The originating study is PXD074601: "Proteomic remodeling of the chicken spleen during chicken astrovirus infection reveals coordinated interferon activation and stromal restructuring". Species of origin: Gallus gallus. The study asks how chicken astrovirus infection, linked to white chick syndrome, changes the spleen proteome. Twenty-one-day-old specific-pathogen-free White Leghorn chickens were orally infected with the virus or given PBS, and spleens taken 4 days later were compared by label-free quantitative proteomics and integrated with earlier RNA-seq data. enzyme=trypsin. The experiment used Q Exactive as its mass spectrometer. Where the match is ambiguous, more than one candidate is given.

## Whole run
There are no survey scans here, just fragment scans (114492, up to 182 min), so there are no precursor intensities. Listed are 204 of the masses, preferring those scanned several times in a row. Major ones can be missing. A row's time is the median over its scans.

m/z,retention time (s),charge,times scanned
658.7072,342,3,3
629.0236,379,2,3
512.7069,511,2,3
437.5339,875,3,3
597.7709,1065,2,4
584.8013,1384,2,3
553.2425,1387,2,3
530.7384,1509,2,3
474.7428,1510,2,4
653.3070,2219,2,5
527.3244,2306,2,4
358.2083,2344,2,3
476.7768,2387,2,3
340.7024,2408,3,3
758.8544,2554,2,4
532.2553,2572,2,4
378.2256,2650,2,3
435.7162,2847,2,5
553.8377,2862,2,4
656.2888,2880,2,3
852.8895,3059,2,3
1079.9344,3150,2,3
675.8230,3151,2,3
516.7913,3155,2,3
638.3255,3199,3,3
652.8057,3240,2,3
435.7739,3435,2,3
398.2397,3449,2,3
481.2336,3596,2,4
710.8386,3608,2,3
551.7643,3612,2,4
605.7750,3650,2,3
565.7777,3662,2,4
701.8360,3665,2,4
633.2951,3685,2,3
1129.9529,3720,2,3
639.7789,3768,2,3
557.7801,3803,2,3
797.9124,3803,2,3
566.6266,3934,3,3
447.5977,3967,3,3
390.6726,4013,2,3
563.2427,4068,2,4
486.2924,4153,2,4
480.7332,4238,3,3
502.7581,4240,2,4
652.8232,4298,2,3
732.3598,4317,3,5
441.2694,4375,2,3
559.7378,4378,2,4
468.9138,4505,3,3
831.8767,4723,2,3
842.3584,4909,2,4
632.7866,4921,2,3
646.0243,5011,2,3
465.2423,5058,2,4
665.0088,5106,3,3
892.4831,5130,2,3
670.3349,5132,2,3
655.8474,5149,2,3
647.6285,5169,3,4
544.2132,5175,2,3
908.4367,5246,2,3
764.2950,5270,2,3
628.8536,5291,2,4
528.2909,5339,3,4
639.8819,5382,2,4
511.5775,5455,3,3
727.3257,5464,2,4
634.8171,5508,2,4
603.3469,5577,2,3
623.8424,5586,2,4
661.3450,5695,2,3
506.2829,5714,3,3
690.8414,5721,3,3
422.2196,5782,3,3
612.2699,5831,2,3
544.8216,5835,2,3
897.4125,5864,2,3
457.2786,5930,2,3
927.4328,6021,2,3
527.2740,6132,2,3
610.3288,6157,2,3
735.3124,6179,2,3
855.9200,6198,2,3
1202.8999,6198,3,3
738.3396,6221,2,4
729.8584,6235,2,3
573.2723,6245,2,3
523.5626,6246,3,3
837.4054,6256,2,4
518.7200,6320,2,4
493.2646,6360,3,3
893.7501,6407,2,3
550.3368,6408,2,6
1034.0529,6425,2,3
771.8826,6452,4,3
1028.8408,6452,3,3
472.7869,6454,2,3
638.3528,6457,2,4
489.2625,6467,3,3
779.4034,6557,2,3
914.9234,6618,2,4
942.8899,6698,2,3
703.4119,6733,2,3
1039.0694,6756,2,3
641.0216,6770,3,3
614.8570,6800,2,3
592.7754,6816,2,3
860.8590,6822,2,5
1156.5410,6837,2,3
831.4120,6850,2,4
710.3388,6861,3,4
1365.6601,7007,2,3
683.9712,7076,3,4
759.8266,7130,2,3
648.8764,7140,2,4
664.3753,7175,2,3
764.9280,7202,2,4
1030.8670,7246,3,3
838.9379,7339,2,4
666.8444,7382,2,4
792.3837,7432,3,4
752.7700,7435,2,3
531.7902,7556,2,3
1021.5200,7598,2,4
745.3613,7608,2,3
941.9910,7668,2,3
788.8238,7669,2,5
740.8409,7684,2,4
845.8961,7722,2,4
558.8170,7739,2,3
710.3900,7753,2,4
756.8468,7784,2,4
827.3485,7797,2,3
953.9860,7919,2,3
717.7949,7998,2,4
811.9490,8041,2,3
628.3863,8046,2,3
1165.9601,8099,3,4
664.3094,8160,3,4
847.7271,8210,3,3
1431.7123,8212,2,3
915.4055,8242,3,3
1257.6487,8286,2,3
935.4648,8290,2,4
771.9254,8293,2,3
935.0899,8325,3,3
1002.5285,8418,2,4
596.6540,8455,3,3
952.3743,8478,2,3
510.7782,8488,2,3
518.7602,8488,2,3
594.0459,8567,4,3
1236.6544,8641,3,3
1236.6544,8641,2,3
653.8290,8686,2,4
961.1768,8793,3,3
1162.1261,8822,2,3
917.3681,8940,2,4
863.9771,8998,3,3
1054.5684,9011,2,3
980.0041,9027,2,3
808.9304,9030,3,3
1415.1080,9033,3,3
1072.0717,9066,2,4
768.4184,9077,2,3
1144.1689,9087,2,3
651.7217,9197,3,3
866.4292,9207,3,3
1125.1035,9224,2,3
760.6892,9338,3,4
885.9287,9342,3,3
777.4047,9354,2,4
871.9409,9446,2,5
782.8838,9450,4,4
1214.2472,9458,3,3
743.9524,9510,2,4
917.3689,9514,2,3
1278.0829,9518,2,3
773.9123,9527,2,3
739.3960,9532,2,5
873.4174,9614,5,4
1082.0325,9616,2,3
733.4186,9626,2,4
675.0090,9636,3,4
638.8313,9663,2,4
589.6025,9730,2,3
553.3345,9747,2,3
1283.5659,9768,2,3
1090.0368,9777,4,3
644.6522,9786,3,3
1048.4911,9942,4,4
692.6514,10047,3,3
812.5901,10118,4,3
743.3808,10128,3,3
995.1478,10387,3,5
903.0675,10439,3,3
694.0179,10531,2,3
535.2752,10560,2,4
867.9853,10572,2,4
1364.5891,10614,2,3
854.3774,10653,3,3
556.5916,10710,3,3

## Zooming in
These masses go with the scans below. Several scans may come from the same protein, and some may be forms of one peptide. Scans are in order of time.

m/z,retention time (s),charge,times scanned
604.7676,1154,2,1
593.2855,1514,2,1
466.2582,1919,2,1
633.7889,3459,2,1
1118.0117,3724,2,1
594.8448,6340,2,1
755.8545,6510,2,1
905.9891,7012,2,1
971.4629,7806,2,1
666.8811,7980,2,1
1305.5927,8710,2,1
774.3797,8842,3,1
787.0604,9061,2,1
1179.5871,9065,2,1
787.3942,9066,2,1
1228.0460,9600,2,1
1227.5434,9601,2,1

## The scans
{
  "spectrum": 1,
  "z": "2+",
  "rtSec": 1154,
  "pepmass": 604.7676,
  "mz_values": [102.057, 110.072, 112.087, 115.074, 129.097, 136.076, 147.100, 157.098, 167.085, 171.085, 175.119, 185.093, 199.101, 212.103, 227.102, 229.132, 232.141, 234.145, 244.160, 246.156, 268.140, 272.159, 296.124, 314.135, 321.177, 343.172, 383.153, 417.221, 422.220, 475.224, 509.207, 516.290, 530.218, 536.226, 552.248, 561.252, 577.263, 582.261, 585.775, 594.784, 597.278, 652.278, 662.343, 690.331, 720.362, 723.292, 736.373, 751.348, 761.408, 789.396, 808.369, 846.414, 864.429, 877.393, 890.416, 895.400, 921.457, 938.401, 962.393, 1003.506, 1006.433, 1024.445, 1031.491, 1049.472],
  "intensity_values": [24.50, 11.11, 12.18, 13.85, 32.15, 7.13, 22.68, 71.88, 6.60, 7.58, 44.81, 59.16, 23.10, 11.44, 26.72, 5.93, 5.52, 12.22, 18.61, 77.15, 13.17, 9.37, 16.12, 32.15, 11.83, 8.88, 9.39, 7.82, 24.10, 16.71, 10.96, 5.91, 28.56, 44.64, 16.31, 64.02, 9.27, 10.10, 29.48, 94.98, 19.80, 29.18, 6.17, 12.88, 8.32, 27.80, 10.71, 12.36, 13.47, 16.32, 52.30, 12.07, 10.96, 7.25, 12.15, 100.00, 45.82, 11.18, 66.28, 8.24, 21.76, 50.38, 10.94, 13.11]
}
Interpretation: SPESGVDDTSSK
Certainty: 99%
From: Cyclin-G-associated kinase (GAK, A0A8V0YRN4)
Marked peaks: 234.145 y2; 321.177 y3; 652.278 y6; 751.348 y7; 808.369 y8; 895.400 y9; 1024.445 y10; 561.252 y11 2+; 185.093 b2; 314.135 b3; 877.393 y9-H2O; 1006.433 y10-H2O; 552.248 y11-H2O 2+; 296.124 b3-H2O; 383.153 b4-H2O; 157.098 a2

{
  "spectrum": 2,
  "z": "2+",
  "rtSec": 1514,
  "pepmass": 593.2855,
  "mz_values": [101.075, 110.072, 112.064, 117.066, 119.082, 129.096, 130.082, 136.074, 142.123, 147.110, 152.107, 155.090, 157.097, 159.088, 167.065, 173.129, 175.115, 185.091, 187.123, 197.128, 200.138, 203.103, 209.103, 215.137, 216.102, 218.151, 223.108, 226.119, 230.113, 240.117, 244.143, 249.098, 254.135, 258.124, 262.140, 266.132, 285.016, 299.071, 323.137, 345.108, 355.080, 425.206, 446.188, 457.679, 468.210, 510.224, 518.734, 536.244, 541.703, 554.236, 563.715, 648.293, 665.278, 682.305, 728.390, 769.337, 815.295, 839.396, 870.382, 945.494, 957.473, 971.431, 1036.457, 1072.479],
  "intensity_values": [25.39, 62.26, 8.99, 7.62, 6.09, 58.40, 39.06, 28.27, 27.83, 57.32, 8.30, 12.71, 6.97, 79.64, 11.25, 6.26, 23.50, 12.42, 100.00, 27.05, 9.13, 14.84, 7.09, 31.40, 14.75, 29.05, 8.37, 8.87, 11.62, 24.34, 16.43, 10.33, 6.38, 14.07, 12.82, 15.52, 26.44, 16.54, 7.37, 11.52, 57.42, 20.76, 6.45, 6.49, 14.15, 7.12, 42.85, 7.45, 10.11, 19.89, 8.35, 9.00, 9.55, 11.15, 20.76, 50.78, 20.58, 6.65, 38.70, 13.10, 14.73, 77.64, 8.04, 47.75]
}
Interpretation: ITTTSQEYDK
Certainty: 99%
From: Cyclin-G-associated kinase (GAK, A0A8V0YRN4)
Marked peaks: 147.110 y1; 262.140 y2; 425.206 y3; 682.305 y5; 769.337 y6; 870.382 y7; 971.431 y8; 1072.479 y9; 215.137 b2; 665.278 y5-NH3; 197.128 b2-H2O; 446.188 int(TSQE); 136.074 immonium Y

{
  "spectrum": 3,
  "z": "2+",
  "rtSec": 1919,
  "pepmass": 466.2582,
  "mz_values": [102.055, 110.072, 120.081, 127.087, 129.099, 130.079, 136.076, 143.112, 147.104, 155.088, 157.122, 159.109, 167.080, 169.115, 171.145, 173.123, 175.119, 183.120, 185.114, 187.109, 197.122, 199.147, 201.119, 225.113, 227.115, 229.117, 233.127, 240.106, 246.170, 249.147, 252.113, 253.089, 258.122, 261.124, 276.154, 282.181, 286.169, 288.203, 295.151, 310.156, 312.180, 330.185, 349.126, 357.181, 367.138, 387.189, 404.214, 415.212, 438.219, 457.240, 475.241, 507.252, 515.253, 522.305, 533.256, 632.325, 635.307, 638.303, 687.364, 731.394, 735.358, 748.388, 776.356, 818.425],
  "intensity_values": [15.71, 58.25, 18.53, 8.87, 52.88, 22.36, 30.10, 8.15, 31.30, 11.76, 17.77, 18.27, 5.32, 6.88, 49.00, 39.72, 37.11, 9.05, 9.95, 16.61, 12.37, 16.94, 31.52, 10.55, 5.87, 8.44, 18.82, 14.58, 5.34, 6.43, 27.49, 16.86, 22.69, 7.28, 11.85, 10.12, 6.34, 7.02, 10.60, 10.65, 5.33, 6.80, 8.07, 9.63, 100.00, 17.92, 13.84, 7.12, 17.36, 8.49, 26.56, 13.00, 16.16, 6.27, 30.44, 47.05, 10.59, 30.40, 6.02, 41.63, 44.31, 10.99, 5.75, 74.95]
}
Interpretation: ISVVEQEK
Certainty: 99%
From: Beta-enolase (ENO3, P07322)
Marked peaks: 276.154 y2; 404.214 y3; 533.256 y4; 632.325 y5; 731.394 y6; 818.425 y7; 387.189 y3-NH3; 282.181 b3-H2O; 102.055 immonium E

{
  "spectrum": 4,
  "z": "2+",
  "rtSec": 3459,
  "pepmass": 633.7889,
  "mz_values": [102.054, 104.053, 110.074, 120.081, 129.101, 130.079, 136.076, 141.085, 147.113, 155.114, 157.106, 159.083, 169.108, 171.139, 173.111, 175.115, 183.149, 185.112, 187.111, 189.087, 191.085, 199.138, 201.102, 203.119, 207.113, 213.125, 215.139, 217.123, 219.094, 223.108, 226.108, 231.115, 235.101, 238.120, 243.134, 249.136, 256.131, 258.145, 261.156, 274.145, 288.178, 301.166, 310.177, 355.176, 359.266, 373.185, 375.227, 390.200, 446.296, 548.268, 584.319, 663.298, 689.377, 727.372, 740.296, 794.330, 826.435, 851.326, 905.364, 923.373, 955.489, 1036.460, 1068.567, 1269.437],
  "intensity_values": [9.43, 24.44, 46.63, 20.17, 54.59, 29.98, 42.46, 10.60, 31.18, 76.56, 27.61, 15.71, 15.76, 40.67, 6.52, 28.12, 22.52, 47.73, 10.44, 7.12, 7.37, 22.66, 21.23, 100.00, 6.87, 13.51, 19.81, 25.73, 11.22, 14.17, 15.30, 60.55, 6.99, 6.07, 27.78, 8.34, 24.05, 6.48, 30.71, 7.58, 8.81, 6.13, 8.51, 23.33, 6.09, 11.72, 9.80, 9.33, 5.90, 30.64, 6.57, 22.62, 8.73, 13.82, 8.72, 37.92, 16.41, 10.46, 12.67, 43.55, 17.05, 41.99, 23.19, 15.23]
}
Interpretation: VMIEMDGTENK
Certainty: 99%
From: Beta-enolase (ENO3, P07322)
Marked peaks: 147.113 y1; 261.156 y2; 390.200 y3; 548.268 y5; 663.298 y6; 794.330 y7; 923.373 y8; 1036.460 y9; 231.115 b2; 129.101 y1-H2O; 905.364 y8-H2O; 203.119 a2; 102.054 immonium E; 104.053 immonium M

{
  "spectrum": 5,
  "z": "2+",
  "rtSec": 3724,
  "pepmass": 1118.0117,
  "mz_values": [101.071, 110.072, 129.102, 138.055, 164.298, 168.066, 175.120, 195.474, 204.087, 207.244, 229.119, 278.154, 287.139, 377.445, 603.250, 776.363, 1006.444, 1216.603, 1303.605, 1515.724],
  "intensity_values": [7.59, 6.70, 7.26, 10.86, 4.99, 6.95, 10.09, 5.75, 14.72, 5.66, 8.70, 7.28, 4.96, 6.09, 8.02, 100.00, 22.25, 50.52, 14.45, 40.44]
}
Interpretation: IDGQTSSENSPLTEPTGNEMK
Certainty: 90%
From: MIA SH3 domain ER export factor 2 (MIA2, A0A8V0XYE4)
Marked peaks: 278.154 y2; 776.363 y7; 1006.444 y9; 1216.603 y11; 1303.605 y12; 229.119 b2; 129.102 y1-H2O; 101.071 immonium Q

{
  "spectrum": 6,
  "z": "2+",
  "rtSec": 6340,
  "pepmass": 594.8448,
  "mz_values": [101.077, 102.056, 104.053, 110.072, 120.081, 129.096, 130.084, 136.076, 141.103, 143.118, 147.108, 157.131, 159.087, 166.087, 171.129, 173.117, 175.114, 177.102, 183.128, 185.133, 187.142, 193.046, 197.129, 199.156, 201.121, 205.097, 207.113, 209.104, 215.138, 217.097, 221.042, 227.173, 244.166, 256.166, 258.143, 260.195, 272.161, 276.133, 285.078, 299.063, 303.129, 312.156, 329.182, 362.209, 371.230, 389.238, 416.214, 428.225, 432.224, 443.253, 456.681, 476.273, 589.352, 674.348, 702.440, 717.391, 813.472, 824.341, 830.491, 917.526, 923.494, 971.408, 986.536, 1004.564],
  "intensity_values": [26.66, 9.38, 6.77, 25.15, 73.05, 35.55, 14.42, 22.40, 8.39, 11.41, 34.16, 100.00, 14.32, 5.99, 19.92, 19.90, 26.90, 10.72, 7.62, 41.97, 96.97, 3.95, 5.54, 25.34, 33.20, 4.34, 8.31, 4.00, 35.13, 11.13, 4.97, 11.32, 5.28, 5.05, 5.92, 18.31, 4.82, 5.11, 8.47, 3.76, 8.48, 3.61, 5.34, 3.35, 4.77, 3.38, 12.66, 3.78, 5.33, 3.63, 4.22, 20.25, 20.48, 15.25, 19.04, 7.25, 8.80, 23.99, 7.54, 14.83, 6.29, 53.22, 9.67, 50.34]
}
Interpretation: ALSSQLLSELK
Certainty: 99%
From: MTOR-associated protein MEAK7 (MEAK7, Q5ZJX5)
Marked peaks: 260.195 y2; 389.238 y3; 476.273 y4; 589.352 y5; 702.440 y6; 830.491 y7; 917.526 y8; 1004.564 y9; 272.161 b3; 130.084 y1-NH3; 371.230 y3-H2O; 813.472 y7-NH3; 986.536 y9-H2O; 157.131 a2; 244.166 a3; 303.129 int(SSQ); 329.182 int(SQL); 416.214 int(LSSQ)

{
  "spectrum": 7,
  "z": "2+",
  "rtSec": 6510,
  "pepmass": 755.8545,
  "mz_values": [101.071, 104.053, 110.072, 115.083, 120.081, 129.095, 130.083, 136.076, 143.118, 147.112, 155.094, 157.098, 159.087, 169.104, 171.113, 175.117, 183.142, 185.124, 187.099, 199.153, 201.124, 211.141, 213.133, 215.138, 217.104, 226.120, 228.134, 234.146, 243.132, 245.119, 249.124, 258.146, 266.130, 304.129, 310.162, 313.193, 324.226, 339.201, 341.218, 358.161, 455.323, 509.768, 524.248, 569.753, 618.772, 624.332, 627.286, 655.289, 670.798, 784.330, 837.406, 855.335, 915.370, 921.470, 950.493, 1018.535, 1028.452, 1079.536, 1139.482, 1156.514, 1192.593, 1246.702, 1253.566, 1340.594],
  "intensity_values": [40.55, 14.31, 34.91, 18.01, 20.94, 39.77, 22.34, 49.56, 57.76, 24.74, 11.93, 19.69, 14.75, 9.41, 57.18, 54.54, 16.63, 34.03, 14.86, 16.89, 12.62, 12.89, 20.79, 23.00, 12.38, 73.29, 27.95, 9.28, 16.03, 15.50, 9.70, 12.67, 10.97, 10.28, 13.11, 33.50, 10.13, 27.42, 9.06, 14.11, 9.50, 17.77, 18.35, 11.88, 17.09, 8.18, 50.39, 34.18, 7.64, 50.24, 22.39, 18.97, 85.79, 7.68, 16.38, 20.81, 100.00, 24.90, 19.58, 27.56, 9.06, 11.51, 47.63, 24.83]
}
Interpretation: AVSPQLMEMSFDR
Certainty: 99%
From: MTOR-associated protein MEAK7 (MEAK7, Q5ZJX5)
Marked peaks: 175.117 y1; 524.248 y4; 655.289 y5; 784.330 y6; 915.370 y7; 1028.452 y8; 1156.514 y9; 1253.566 y10; 627.286 y10 2+; 1340.594 y11; 670.798 y11 2+; 171.113 b2; 258.146 b3; 1139.482 y9-NH3; 569.753 y9-H2O 2+; 618.772 y10-NH3 2+; 143.118 a2; 226.120 int(PQ); 339.201 int(PQL); 101.071 immonium Q; 104.053 immonium M; 120.081 immonium F

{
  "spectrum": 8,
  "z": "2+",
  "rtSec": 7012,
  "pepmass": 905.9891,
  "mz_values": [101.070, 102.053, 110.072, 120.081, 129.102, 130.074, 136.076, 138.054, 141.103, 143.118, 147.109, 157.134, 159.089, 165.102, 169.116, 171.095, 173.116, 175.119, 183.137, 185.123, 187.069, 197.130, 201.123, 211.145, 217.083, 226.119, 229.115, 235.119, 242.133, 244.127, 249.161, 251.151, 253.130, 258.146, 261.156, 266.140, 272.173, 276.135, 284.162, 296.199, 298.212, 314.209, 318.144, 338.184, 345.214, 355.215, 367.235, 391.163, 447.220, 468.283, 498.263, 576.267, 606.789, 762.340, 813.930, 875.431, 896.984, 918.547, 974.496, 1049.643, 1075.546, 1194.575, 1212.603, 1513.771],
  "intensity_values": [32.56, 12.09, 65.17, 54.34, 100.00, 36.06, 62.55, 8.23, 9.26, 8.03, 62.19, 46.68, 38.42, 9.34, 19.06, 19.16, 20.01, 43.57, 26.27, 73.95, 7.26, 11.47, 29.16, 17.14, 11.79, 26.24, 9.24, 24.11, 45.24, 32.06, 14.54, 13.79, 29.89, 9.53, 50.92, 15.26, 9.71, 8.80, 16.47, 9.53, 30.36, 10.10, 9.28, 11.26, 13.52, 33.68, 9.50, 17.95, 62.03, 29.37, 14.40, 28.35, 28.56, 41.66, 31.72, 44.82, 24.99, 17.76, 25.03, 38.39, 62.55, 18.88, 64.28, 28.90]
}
Interpretation: ALISTLHTVLWEGENK
Certainty: 99%
From: Cyclin-G-associated kinase (GAK, A0A8V0YRN4)
Marked peaks: 261.156 y2; 447.220 y4; 576.267 y5; 762.340 y6; 875.431 y7; 974.496 y8; 1075.546 y9; 1212.603 y10; 1513.771 y13; 813.930 y14 2+; 298.212 b3; 1049.643 b10; 129.102 y1-H2O; 244.127 y2-NH3; 367.235 b4-H2O; 468.283 b5-H2O; 918.547 b9-H2O; 157.134 a2; 896.984 prec-H2O 2+; 201.123 int(IS); 251.151 int(LH); 296.199 int(LIS-H2O); 314.209 int(LIS); 338.184 int(HTV); 110.072 immonium H

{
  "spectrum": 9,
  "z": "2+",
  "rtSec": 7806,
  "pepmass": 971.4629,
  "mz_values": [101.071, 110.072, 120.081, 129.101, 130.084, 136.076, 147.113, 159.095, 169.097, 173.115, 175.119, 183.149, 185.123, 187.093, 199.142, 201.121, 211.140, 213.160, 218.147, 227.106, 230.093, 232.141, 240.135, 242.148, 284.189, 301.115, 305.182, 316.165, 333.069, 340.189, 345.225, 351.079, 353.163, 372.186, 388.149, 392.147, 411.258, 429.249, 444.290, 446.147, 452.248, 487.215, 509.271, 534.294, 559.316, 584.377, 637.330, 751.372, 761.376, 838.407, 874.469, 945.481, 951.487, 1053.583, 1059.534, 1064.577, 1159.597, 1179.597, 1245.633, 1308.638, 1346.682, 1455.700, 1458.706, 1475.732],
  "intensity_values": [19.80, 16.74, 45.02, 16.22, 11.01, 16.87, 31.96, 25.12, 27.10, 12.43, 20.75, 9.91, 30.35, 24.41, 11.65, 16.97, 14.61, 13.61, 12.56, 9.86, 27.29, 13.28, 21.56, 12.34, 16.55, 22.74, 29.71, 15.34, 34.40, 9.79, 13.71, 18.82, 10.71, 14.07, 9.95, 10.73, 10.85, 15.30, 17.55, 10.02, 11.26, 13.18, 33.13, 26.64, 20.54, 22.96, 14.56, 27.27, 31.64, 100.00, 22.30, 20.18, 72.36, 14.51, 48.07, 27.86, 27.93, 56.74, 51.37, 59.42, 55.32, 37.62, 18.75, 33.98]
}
Interpretation: VSANDFEDLLSNQGFSAK
Certainty: 99%
From: Cyclin-G-associated kinase (GAK, A0A8V0YRN4)
Marked peaks: 147.113 y1; 218.147 y2; 305.182 y3; 452.248 y4; 509.271 y5; 637.330 y6; 751.372 y7; 838.407 y8; 951.487 y9; 1064.577 y10; 1179.597 y11; 1308.638 y12; 1455.700 y13; 372.186 b4; 487.215 b5; 129.101 y1-H2O; 130.084 y1-NH3; 201.121 y2-NH3; 169.097 b2-H2O; 240.135 b3-H2O; 301.115 int(AND); 388.149 int(SAND); 392.147 int(DFE); 101.071 immonium Q; 120.081 immonium F

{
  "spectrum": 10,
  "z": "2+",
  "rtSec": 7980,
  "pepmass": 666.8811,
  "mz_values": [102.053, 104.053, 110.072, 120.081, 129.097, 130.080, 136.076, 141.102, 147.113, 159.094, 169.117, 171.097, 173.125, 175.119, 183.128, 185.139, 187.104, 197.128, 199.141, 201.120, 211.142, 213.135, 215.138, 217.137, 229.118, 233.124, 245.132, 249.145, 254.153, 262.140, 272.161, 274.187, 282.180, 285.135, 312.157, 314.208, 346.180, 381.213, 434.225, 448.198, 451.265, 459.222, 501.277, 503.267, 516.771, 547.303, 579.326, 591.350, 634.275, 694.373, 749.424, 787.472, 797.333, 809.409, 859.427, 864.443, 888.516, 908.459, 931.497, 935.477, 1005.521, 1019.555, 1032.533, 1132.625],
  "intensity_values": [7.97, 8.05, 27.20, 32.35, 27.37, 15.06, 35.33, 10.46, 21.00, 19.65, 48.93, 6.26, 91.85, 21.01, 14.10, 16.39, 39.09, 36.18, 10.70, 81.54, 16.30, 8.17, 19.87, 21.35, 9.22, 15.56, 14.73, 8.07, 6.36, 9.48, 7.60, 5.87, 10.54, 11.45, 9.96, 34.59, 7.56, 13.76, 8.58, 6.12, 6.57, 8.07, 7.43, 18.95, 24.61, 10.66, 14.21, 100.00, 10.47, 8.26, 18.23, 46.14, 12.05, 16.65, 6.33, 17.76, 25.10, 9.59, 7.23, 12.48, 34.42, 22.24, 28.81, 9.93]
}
Interpretation: SIIMTPVPLFSK
Certainty: 99%
From: Cyclin-G-associated kinase (GAK, A0A8V0YRN4)
Marked peaks: 147.113 y1; 381.213 y3; 591.350 y5; 787.472 y7; 888.516 y8; 1019.555 y9; 201.120 b2; 314.208 b3; 501.277 y9-H2O 2+; 173.125 a2; 346.180 int(IMT); 104.053 immonium M; 120.081 immonium F

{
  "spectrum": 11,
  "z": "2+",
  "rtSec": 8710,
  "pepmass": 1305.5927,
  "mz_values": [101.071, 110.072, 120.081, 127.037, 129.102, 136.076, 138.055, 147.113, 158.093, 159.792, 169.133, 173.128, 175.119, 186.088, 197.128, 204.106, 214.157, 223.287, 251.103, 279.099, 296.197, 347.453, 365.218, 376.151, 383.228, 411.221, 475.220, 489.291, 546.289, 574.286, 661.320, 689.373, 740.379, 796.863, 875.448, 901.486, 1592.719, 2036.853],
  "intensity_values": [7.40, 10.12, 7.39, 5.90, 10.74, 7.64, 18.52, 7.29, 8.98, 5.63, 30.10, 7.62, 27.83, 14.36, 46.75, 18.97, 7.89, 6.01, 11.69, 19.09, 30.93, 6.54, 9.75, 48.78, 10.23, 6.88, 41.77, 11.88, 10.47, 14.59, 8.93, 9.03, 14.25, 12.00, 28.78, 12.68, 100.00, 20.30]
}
Interpretation: DYPVVSIEDPFDQDDWEAWKR
Certainty: 99%
From: Beta-enolase (ENO3, P07322)
Marked peaks: 175.119 y1; 489.291 y3; 689.373 y5; 875.448 y6; 1592.719 y12; 796.863 y12 2+; 279.099 b2; 376.151 b3; 475.220 b4; 574.286 b5; 661.320 b6; 158.093 y1-NH3; 251.103 a2; 546.289 a5; 169.133 int(PV-CO); 197.128 int(PV); 296.197 int(PVV); 383.228 int(PVVS); 101.071 immonium Q; 120.081 immonium F; 136.076 immonium Y

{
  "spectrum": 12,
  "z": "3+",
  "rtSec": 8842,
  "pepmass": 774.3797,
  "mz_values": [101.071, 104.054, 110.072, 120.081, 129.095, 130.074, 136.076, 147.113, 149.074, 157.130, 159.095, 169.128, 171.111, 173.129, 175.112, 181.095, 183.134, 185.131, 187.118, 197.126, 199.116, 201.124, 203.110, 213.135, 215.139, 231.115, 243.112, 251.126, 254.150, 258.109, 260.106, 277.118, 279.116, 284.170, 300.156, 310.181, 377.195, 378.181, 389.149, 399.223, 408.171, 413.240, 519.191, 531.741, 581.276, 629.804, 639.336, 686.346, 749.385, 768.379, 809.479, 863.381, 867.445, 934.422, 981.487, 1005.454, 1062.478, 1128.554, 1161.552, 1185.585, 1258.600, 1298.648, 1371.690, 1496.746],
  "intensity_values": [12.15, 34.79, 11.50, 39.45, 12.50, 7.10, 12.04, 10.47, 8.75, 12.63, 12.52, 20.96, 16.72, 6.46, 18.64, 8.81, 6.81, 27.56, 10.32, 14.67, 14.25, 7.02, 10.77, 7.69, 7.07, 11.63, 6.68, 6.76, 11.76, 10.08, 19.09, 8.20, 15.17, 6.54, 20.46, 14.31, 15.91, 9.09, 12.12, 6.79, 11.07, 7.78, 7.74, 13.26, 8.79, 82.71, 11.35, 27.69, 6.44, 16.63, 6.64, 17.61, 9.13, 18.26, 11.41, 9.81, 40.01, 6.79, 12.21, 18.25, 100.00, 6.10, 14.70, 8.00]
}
Interpretation: LAMQEFMVLPVGAASFHDAMR
Certainty: 90%
From: Beta-enolase (ENO3, P07322)
Marked peaks: 377.195 y3; 863.381 y7; 934.422 y8; 1005.454 y9; 1062.478 y10; 531.741 y10 2+; 1161.552 y11; 581.276 y11 2+; 1258.600 y12; 629.804 y12 2+; 1371.690 y13; 686.346 y13 2+; 185.131 b2; 1298.648 b12-H2O; 768.379 prec-H2O 3+; 231.115 int(MV); 254.150 int(PVG); 258.109 int(QE); 260.106 int(MQ); 277.118 int(EF); 279.116 int(FM); 389.149 int(MQE); 101.071 immonium Q; 104.054 immonium M; 110.072 immonium H; 120.081 immonium F
Probable second peptide in the scan: LGEIVTTIPTIGFNVETVEYK (3+, m/z 775.09): 147.113 y1; 171.111 b2; 300.156 b3; 413.240 b4; 639.336 y5; 867.445 y7; 981.487 y8; 1128.554 y9; 1185.585 y10

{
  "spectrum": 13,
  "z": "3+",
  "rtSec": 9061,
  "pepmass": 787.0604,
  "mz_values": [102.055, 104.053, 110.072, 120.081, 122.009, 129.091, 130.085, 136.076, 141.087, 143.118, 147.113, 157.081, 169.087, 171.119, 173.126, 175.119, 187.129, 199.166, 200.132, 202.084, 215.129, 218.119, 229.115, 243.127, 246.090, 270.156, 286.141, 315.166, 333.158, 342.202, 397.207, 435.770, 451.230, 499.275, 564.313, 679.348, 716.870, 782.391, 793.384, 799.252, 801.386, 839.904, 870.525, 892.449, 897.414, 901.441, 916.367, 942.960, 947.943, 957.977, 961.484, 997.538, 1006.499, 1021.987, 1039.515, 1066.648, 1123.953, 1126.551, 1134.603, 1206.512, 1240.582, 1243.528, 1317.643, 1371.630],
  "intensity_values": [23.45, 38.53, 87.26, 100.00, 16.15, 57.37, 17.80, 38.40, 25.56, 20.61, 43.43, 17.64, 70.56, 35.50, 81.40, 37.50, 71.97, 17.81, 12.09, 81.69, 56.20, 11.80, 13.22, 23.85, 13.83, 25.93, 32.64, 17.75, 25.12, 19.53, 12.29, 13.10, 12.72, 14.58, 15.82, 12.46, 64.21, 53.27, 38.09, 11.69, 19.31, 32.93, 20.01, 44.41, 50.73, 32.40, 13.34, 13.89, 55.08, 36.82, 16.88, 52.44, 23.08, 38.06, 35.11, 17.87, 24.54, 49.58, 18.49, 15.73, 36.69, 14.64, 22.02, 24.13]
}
Interpretation: SNLELNQEIENLEKELEGEK with an M+1 precursor
Certainty: 85%
From: MIA SH3 domain ER export factor 2 (MIA2, A0A8V0XYE4)
Marked peaks: 147.113 y1; 961.484 y8; 1317.643 y11; 901.441 y15 2+; 957.977 y16 2+; 202.084 b2; 315.166 b3; 892.449 b15 2+; 130.085 y1-NH3; 102.055 immonium E

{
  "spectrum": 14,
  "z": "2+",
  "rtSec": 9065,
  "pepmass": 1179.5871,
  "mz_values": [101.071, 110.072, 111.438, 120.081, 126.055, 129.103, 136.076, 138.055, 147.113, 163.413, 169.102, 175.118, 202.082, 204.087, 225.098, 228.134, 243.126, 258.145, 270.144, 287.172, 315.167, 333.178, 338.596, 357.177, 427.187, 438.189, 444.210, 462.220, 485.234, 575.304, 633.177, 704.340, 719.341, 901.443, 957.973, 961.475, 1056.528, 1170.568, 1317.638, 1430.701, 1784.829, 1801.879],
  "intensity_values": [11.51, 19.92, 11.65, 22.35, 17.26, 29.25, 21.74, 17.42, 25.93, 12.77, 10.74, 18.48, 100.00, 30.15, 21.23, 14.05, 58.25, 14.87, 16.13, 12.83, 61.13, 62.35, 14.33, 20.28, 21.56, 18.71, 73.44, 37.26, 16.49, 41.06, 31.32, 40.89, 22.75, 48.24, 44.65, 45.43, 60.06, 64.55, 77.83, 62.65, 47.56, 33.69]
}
Interpretation: SNLELNQEIENLEKELEGEK
Certainty: 99%
From: MIA SH3 domain ER export factor 2 (MIA2, A0A8V0XYE4)
Marked peaks: 147.113 y1; 333.178 y3; 462.220 y4; 575.304 y5; 704.340 y6; 961.475 y8; 1317.638 y11; 1801.879 y15; 901.443 y15 2+; 957.973 y16 2+; 202.082 b2; 315.167 b3; 444.210 b4; 1170.568 b10; 129.103 y1-H2O; 258.145 y2-H2O; 1784.829 y15-NH3; 427.187 b4-NH3; 287.172 a3; 228.134 int(NL); 357.177 int(NLE); 485.234 int(ELNQ); 101.071 immonium Q

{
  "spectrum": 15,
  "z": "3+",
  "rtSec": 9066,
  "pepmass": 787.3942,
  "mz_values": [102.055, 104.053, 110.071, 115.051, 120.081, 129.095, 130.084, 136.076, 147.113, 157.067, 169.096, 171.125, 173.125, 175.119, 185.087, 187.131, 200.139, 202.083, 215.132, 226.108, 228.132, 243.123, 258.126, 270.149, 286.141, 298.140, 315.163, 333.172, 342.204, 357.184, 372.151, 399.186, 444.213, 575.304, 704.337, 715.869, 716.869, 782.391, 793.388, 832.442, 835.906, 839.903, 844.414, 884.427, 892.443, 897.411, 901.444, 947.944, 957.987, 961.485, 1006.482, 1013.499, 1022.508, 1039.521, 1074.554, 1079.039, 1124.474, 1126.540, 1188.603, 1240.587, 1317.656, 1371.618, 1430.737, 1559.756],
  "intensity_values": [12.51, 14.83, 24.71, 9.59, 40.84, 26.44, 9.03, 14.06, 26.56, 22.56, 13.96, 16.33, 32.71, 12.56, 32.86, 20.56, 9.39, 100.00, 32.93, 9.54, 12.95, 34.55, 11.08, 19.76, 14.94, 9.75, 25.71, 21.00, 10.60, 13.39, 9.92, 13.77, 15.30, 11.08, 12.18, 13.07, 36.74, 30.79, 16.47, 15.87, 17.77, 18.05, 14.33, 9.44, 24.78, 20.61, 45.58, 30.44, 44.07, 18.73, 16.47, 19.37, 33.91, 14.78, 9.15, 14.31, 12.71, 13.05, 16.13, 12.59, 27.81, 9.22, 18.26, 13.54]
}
Interpretation: SNLELNQEIENLEKELEGEK with an M+2 precursor
Certainty: 99%
From: MIA SH3 domain ER export factor 2 (MIA2, A0A8V0XYE4)
Marked peaks: 147.113 y1; 333.172 y3; 575.304 y5; 704.337 y6; 832.442 y7; 961.485 y8; 1074.554 y9; 1188.603 y10; 1317.656 y11; 1430.737 y12; 715.869 y12 2+; 1559.756 y13; 844.414 y14 2+; 901.444 y15 2+; 957.987 y16 2+; 1022.508 y17 2+; 1079.039 y18 2+; 202.083 b2; 315.163 b3; 444.213 b4; 892.443 b15 2+; 1013.499 b17 2+; 130.084 y1-NH3; 835.906 y14-NH3 2+; 298.140 b3-NH3; 200.139 int(NL-CO); 228.132 int(NL); 372.151 int(NQE); 102.055 immonium E

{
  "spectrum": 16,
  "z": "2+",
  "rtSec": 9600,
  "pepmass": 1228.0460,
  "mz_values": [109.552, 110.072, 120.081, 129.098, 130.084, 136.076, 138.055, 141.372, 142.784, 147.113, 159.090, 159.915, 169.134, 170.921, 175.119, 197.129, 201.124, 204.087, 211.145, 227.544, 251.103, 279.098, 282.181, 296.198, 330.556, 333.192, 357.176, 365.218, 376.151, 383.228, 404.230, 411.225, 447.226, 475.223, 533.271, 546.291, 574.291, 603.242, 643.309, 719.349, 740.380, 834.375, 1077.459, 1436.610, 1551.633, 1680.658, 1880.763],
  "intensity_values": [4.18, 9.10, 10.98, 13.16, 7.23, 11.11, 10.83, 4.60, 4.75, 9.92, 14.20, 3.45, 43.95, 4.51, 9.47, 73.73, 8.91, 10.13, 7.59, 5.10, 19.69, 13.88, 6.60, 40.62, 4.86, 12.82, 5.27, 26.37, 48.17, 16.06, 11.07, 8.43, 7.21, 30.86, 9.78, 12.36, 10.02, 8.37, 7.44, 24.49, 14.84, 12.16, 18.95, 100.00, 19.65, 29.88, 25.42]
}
Interpretation: DYPVVSIEDPFDQDDWEAWK with an M+1 precursor
Certainty: 99%
From: Beta-enolase (ENO3, P07322)
Marked peaks: 147.113 y1; 333.192 y2; 404.230 y3; 533.271 y4; 719.349 y5; 834.375 y6; 1077.459 y8; 1436.610 y11; 1551.633 y12; 1680.658 y13; 1880.763 y15; 279.098 b2; 376.151 b3; 475.223 b4; 574.291 b5; 130.084 y1-NH3; 643.309 b6-H2O; 251.103 a2; 447.226 a4; 546.291 a5; 169.134 int(PV-CO); 197.129 int(PV); 201.124 int(SI); 296.198 int(PVV); 383.228 int(PVVS); 603.242 int(PFDQD); 120.081 immonium F; 136.076 immonium Y; 159.090 immonium W

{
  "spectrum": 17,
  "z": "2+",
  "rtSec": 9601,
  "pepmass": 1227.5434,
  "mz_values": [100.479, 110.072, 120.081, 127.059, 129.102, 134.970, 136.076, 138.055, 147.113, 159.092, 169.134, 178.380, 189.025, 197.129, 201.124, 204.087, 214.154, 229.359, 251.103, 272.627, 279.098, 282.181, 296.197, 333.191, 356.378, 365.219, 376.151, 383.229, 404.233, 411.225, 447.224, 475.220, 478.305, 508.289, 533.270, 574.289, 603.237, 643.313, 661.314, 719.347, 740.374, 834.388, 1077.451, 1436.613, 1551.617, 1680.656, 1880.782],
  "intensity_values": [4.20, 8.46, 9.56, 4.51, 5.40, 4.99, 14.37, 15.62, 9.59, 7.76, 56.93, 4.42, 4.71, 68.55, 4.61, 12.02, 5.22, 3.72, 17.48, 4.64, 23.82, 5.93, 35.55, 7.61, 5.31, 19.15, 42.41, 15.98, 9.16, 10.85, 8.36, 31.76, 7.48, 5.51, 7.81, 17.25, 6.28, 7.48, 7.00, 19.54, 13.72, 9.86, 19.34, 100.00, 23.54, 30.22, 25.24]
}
Compared with scan 11, the neutral mass is about 156.10 Da lighter. The peaks in common include that scan's b2, b3, b4, b5 and b6. Moved by the same mass: scan 11's y3 to 333.191 (y2 here), y5 to 533.270 (y4 here), y6 to 719.347 (y5 here), y12 to 1436.613 (y11 here).
Interpretation: DYPVVSIEDPFDQDDWEAWK
Certainty: 99%
From: Beta-enolase (ENO3, P07322)
Marked peaks: 147.113 y1; 333.191 y2; 404.233 y3; 533.270 y4; 719.347 y5; 834.388 y6; 1077.451 y8; 1436.613 y11; 1551.617 y12; 1680.656 y13; 1880.782 y15; 279.098 b2; 376.151 b3; 475.220 b4; 574.289 b5; 661.314 b6; 129.102 y1-H2O; 643.313 b6-H2O; 251.103 a2; 447.224 a4; 169.134 int(PV-CO); 197.129 int(PV); 201.124 int(SI); 296.197 int(PVV); 383.229 int(PVVS); 603.237 int(PFDQD); 120.081 immonium F; 136.076 immonium Y; 159.092 immonium W

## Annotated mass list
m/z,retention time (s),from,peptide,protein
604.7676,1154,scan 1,SPESGVDDTSSK,GAK
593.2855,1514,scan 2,ITTTSQEYDK,GAK
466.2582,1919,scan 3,ISVVEQEK,ENO3
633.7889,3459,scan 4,VMIEMDGTENK,ENO3
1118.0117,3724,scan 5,IDGQTSSENSPLTEPTGNEMK,MIA2
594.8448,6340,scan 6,ALSSQLLSELK,MEAK7
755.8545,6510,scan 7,AVSPQLMEMSFDR,MEAK7
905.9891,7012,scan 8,ALISTLHTVLWEGENK,GAK
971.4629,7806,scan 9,VSANDFEDLLSNQGFSAK,GAK
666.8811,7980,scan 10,SIIMTPVPLFSK,GAK
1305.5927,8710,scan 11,DYPVVSIEDPFDQDDWEAWKR,ENO3
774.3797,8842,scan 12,LAMQEFMVLPVGAASFHDAMR,ENO3
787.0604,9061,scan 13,SNLELNQEIENLEKELEGEK with an M+1 precursor,MIA2
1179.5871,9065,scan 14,SNLELNQEIENLEKELEGEK,MIA2
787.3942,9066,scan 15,SNLELNQEIENLEKELEGEK with an M+2 precursor,MIA2
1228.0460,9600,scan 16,DYPVVSIEDPFDQDDWEAWK with an M+1 precursor,ENO3
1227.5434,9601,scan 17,DYPVVSIEDPFDQDDWEAWK,ENO3

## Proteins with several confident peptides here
- Scans 1, 2, 8, 9 and 10: 5 peptides of Cyclin-G-associated kinase (GAK, A0A8V0YRN4). These scans cover residues 610-621, 639-648, 837-848, 1207-1224 and 1265-1280 of its 1343 residues.
- Scans 3, 4, 11, 12, 16 and 17: 5 peptides of Beta-enolase (ENO3, P07322). These scans cover residues 82-89, 93-103, 163-183 and 286-306 of its 434 residues.
- Scans 5, 13, 14 and 15: 2 peptides of MIA SH3 domain ER export factor 2 (MIA2, A0A8V0XYE4). These scans cover residues 720-739 and 1238-1258 of its 1388 residues.
- Scans 6 and 7: 2 peptides of MTOR-associated protein MEAK7 (MEAK7, Q5ZJX5). These scans cover residues 169-179 and 186-198 of its 468 residues.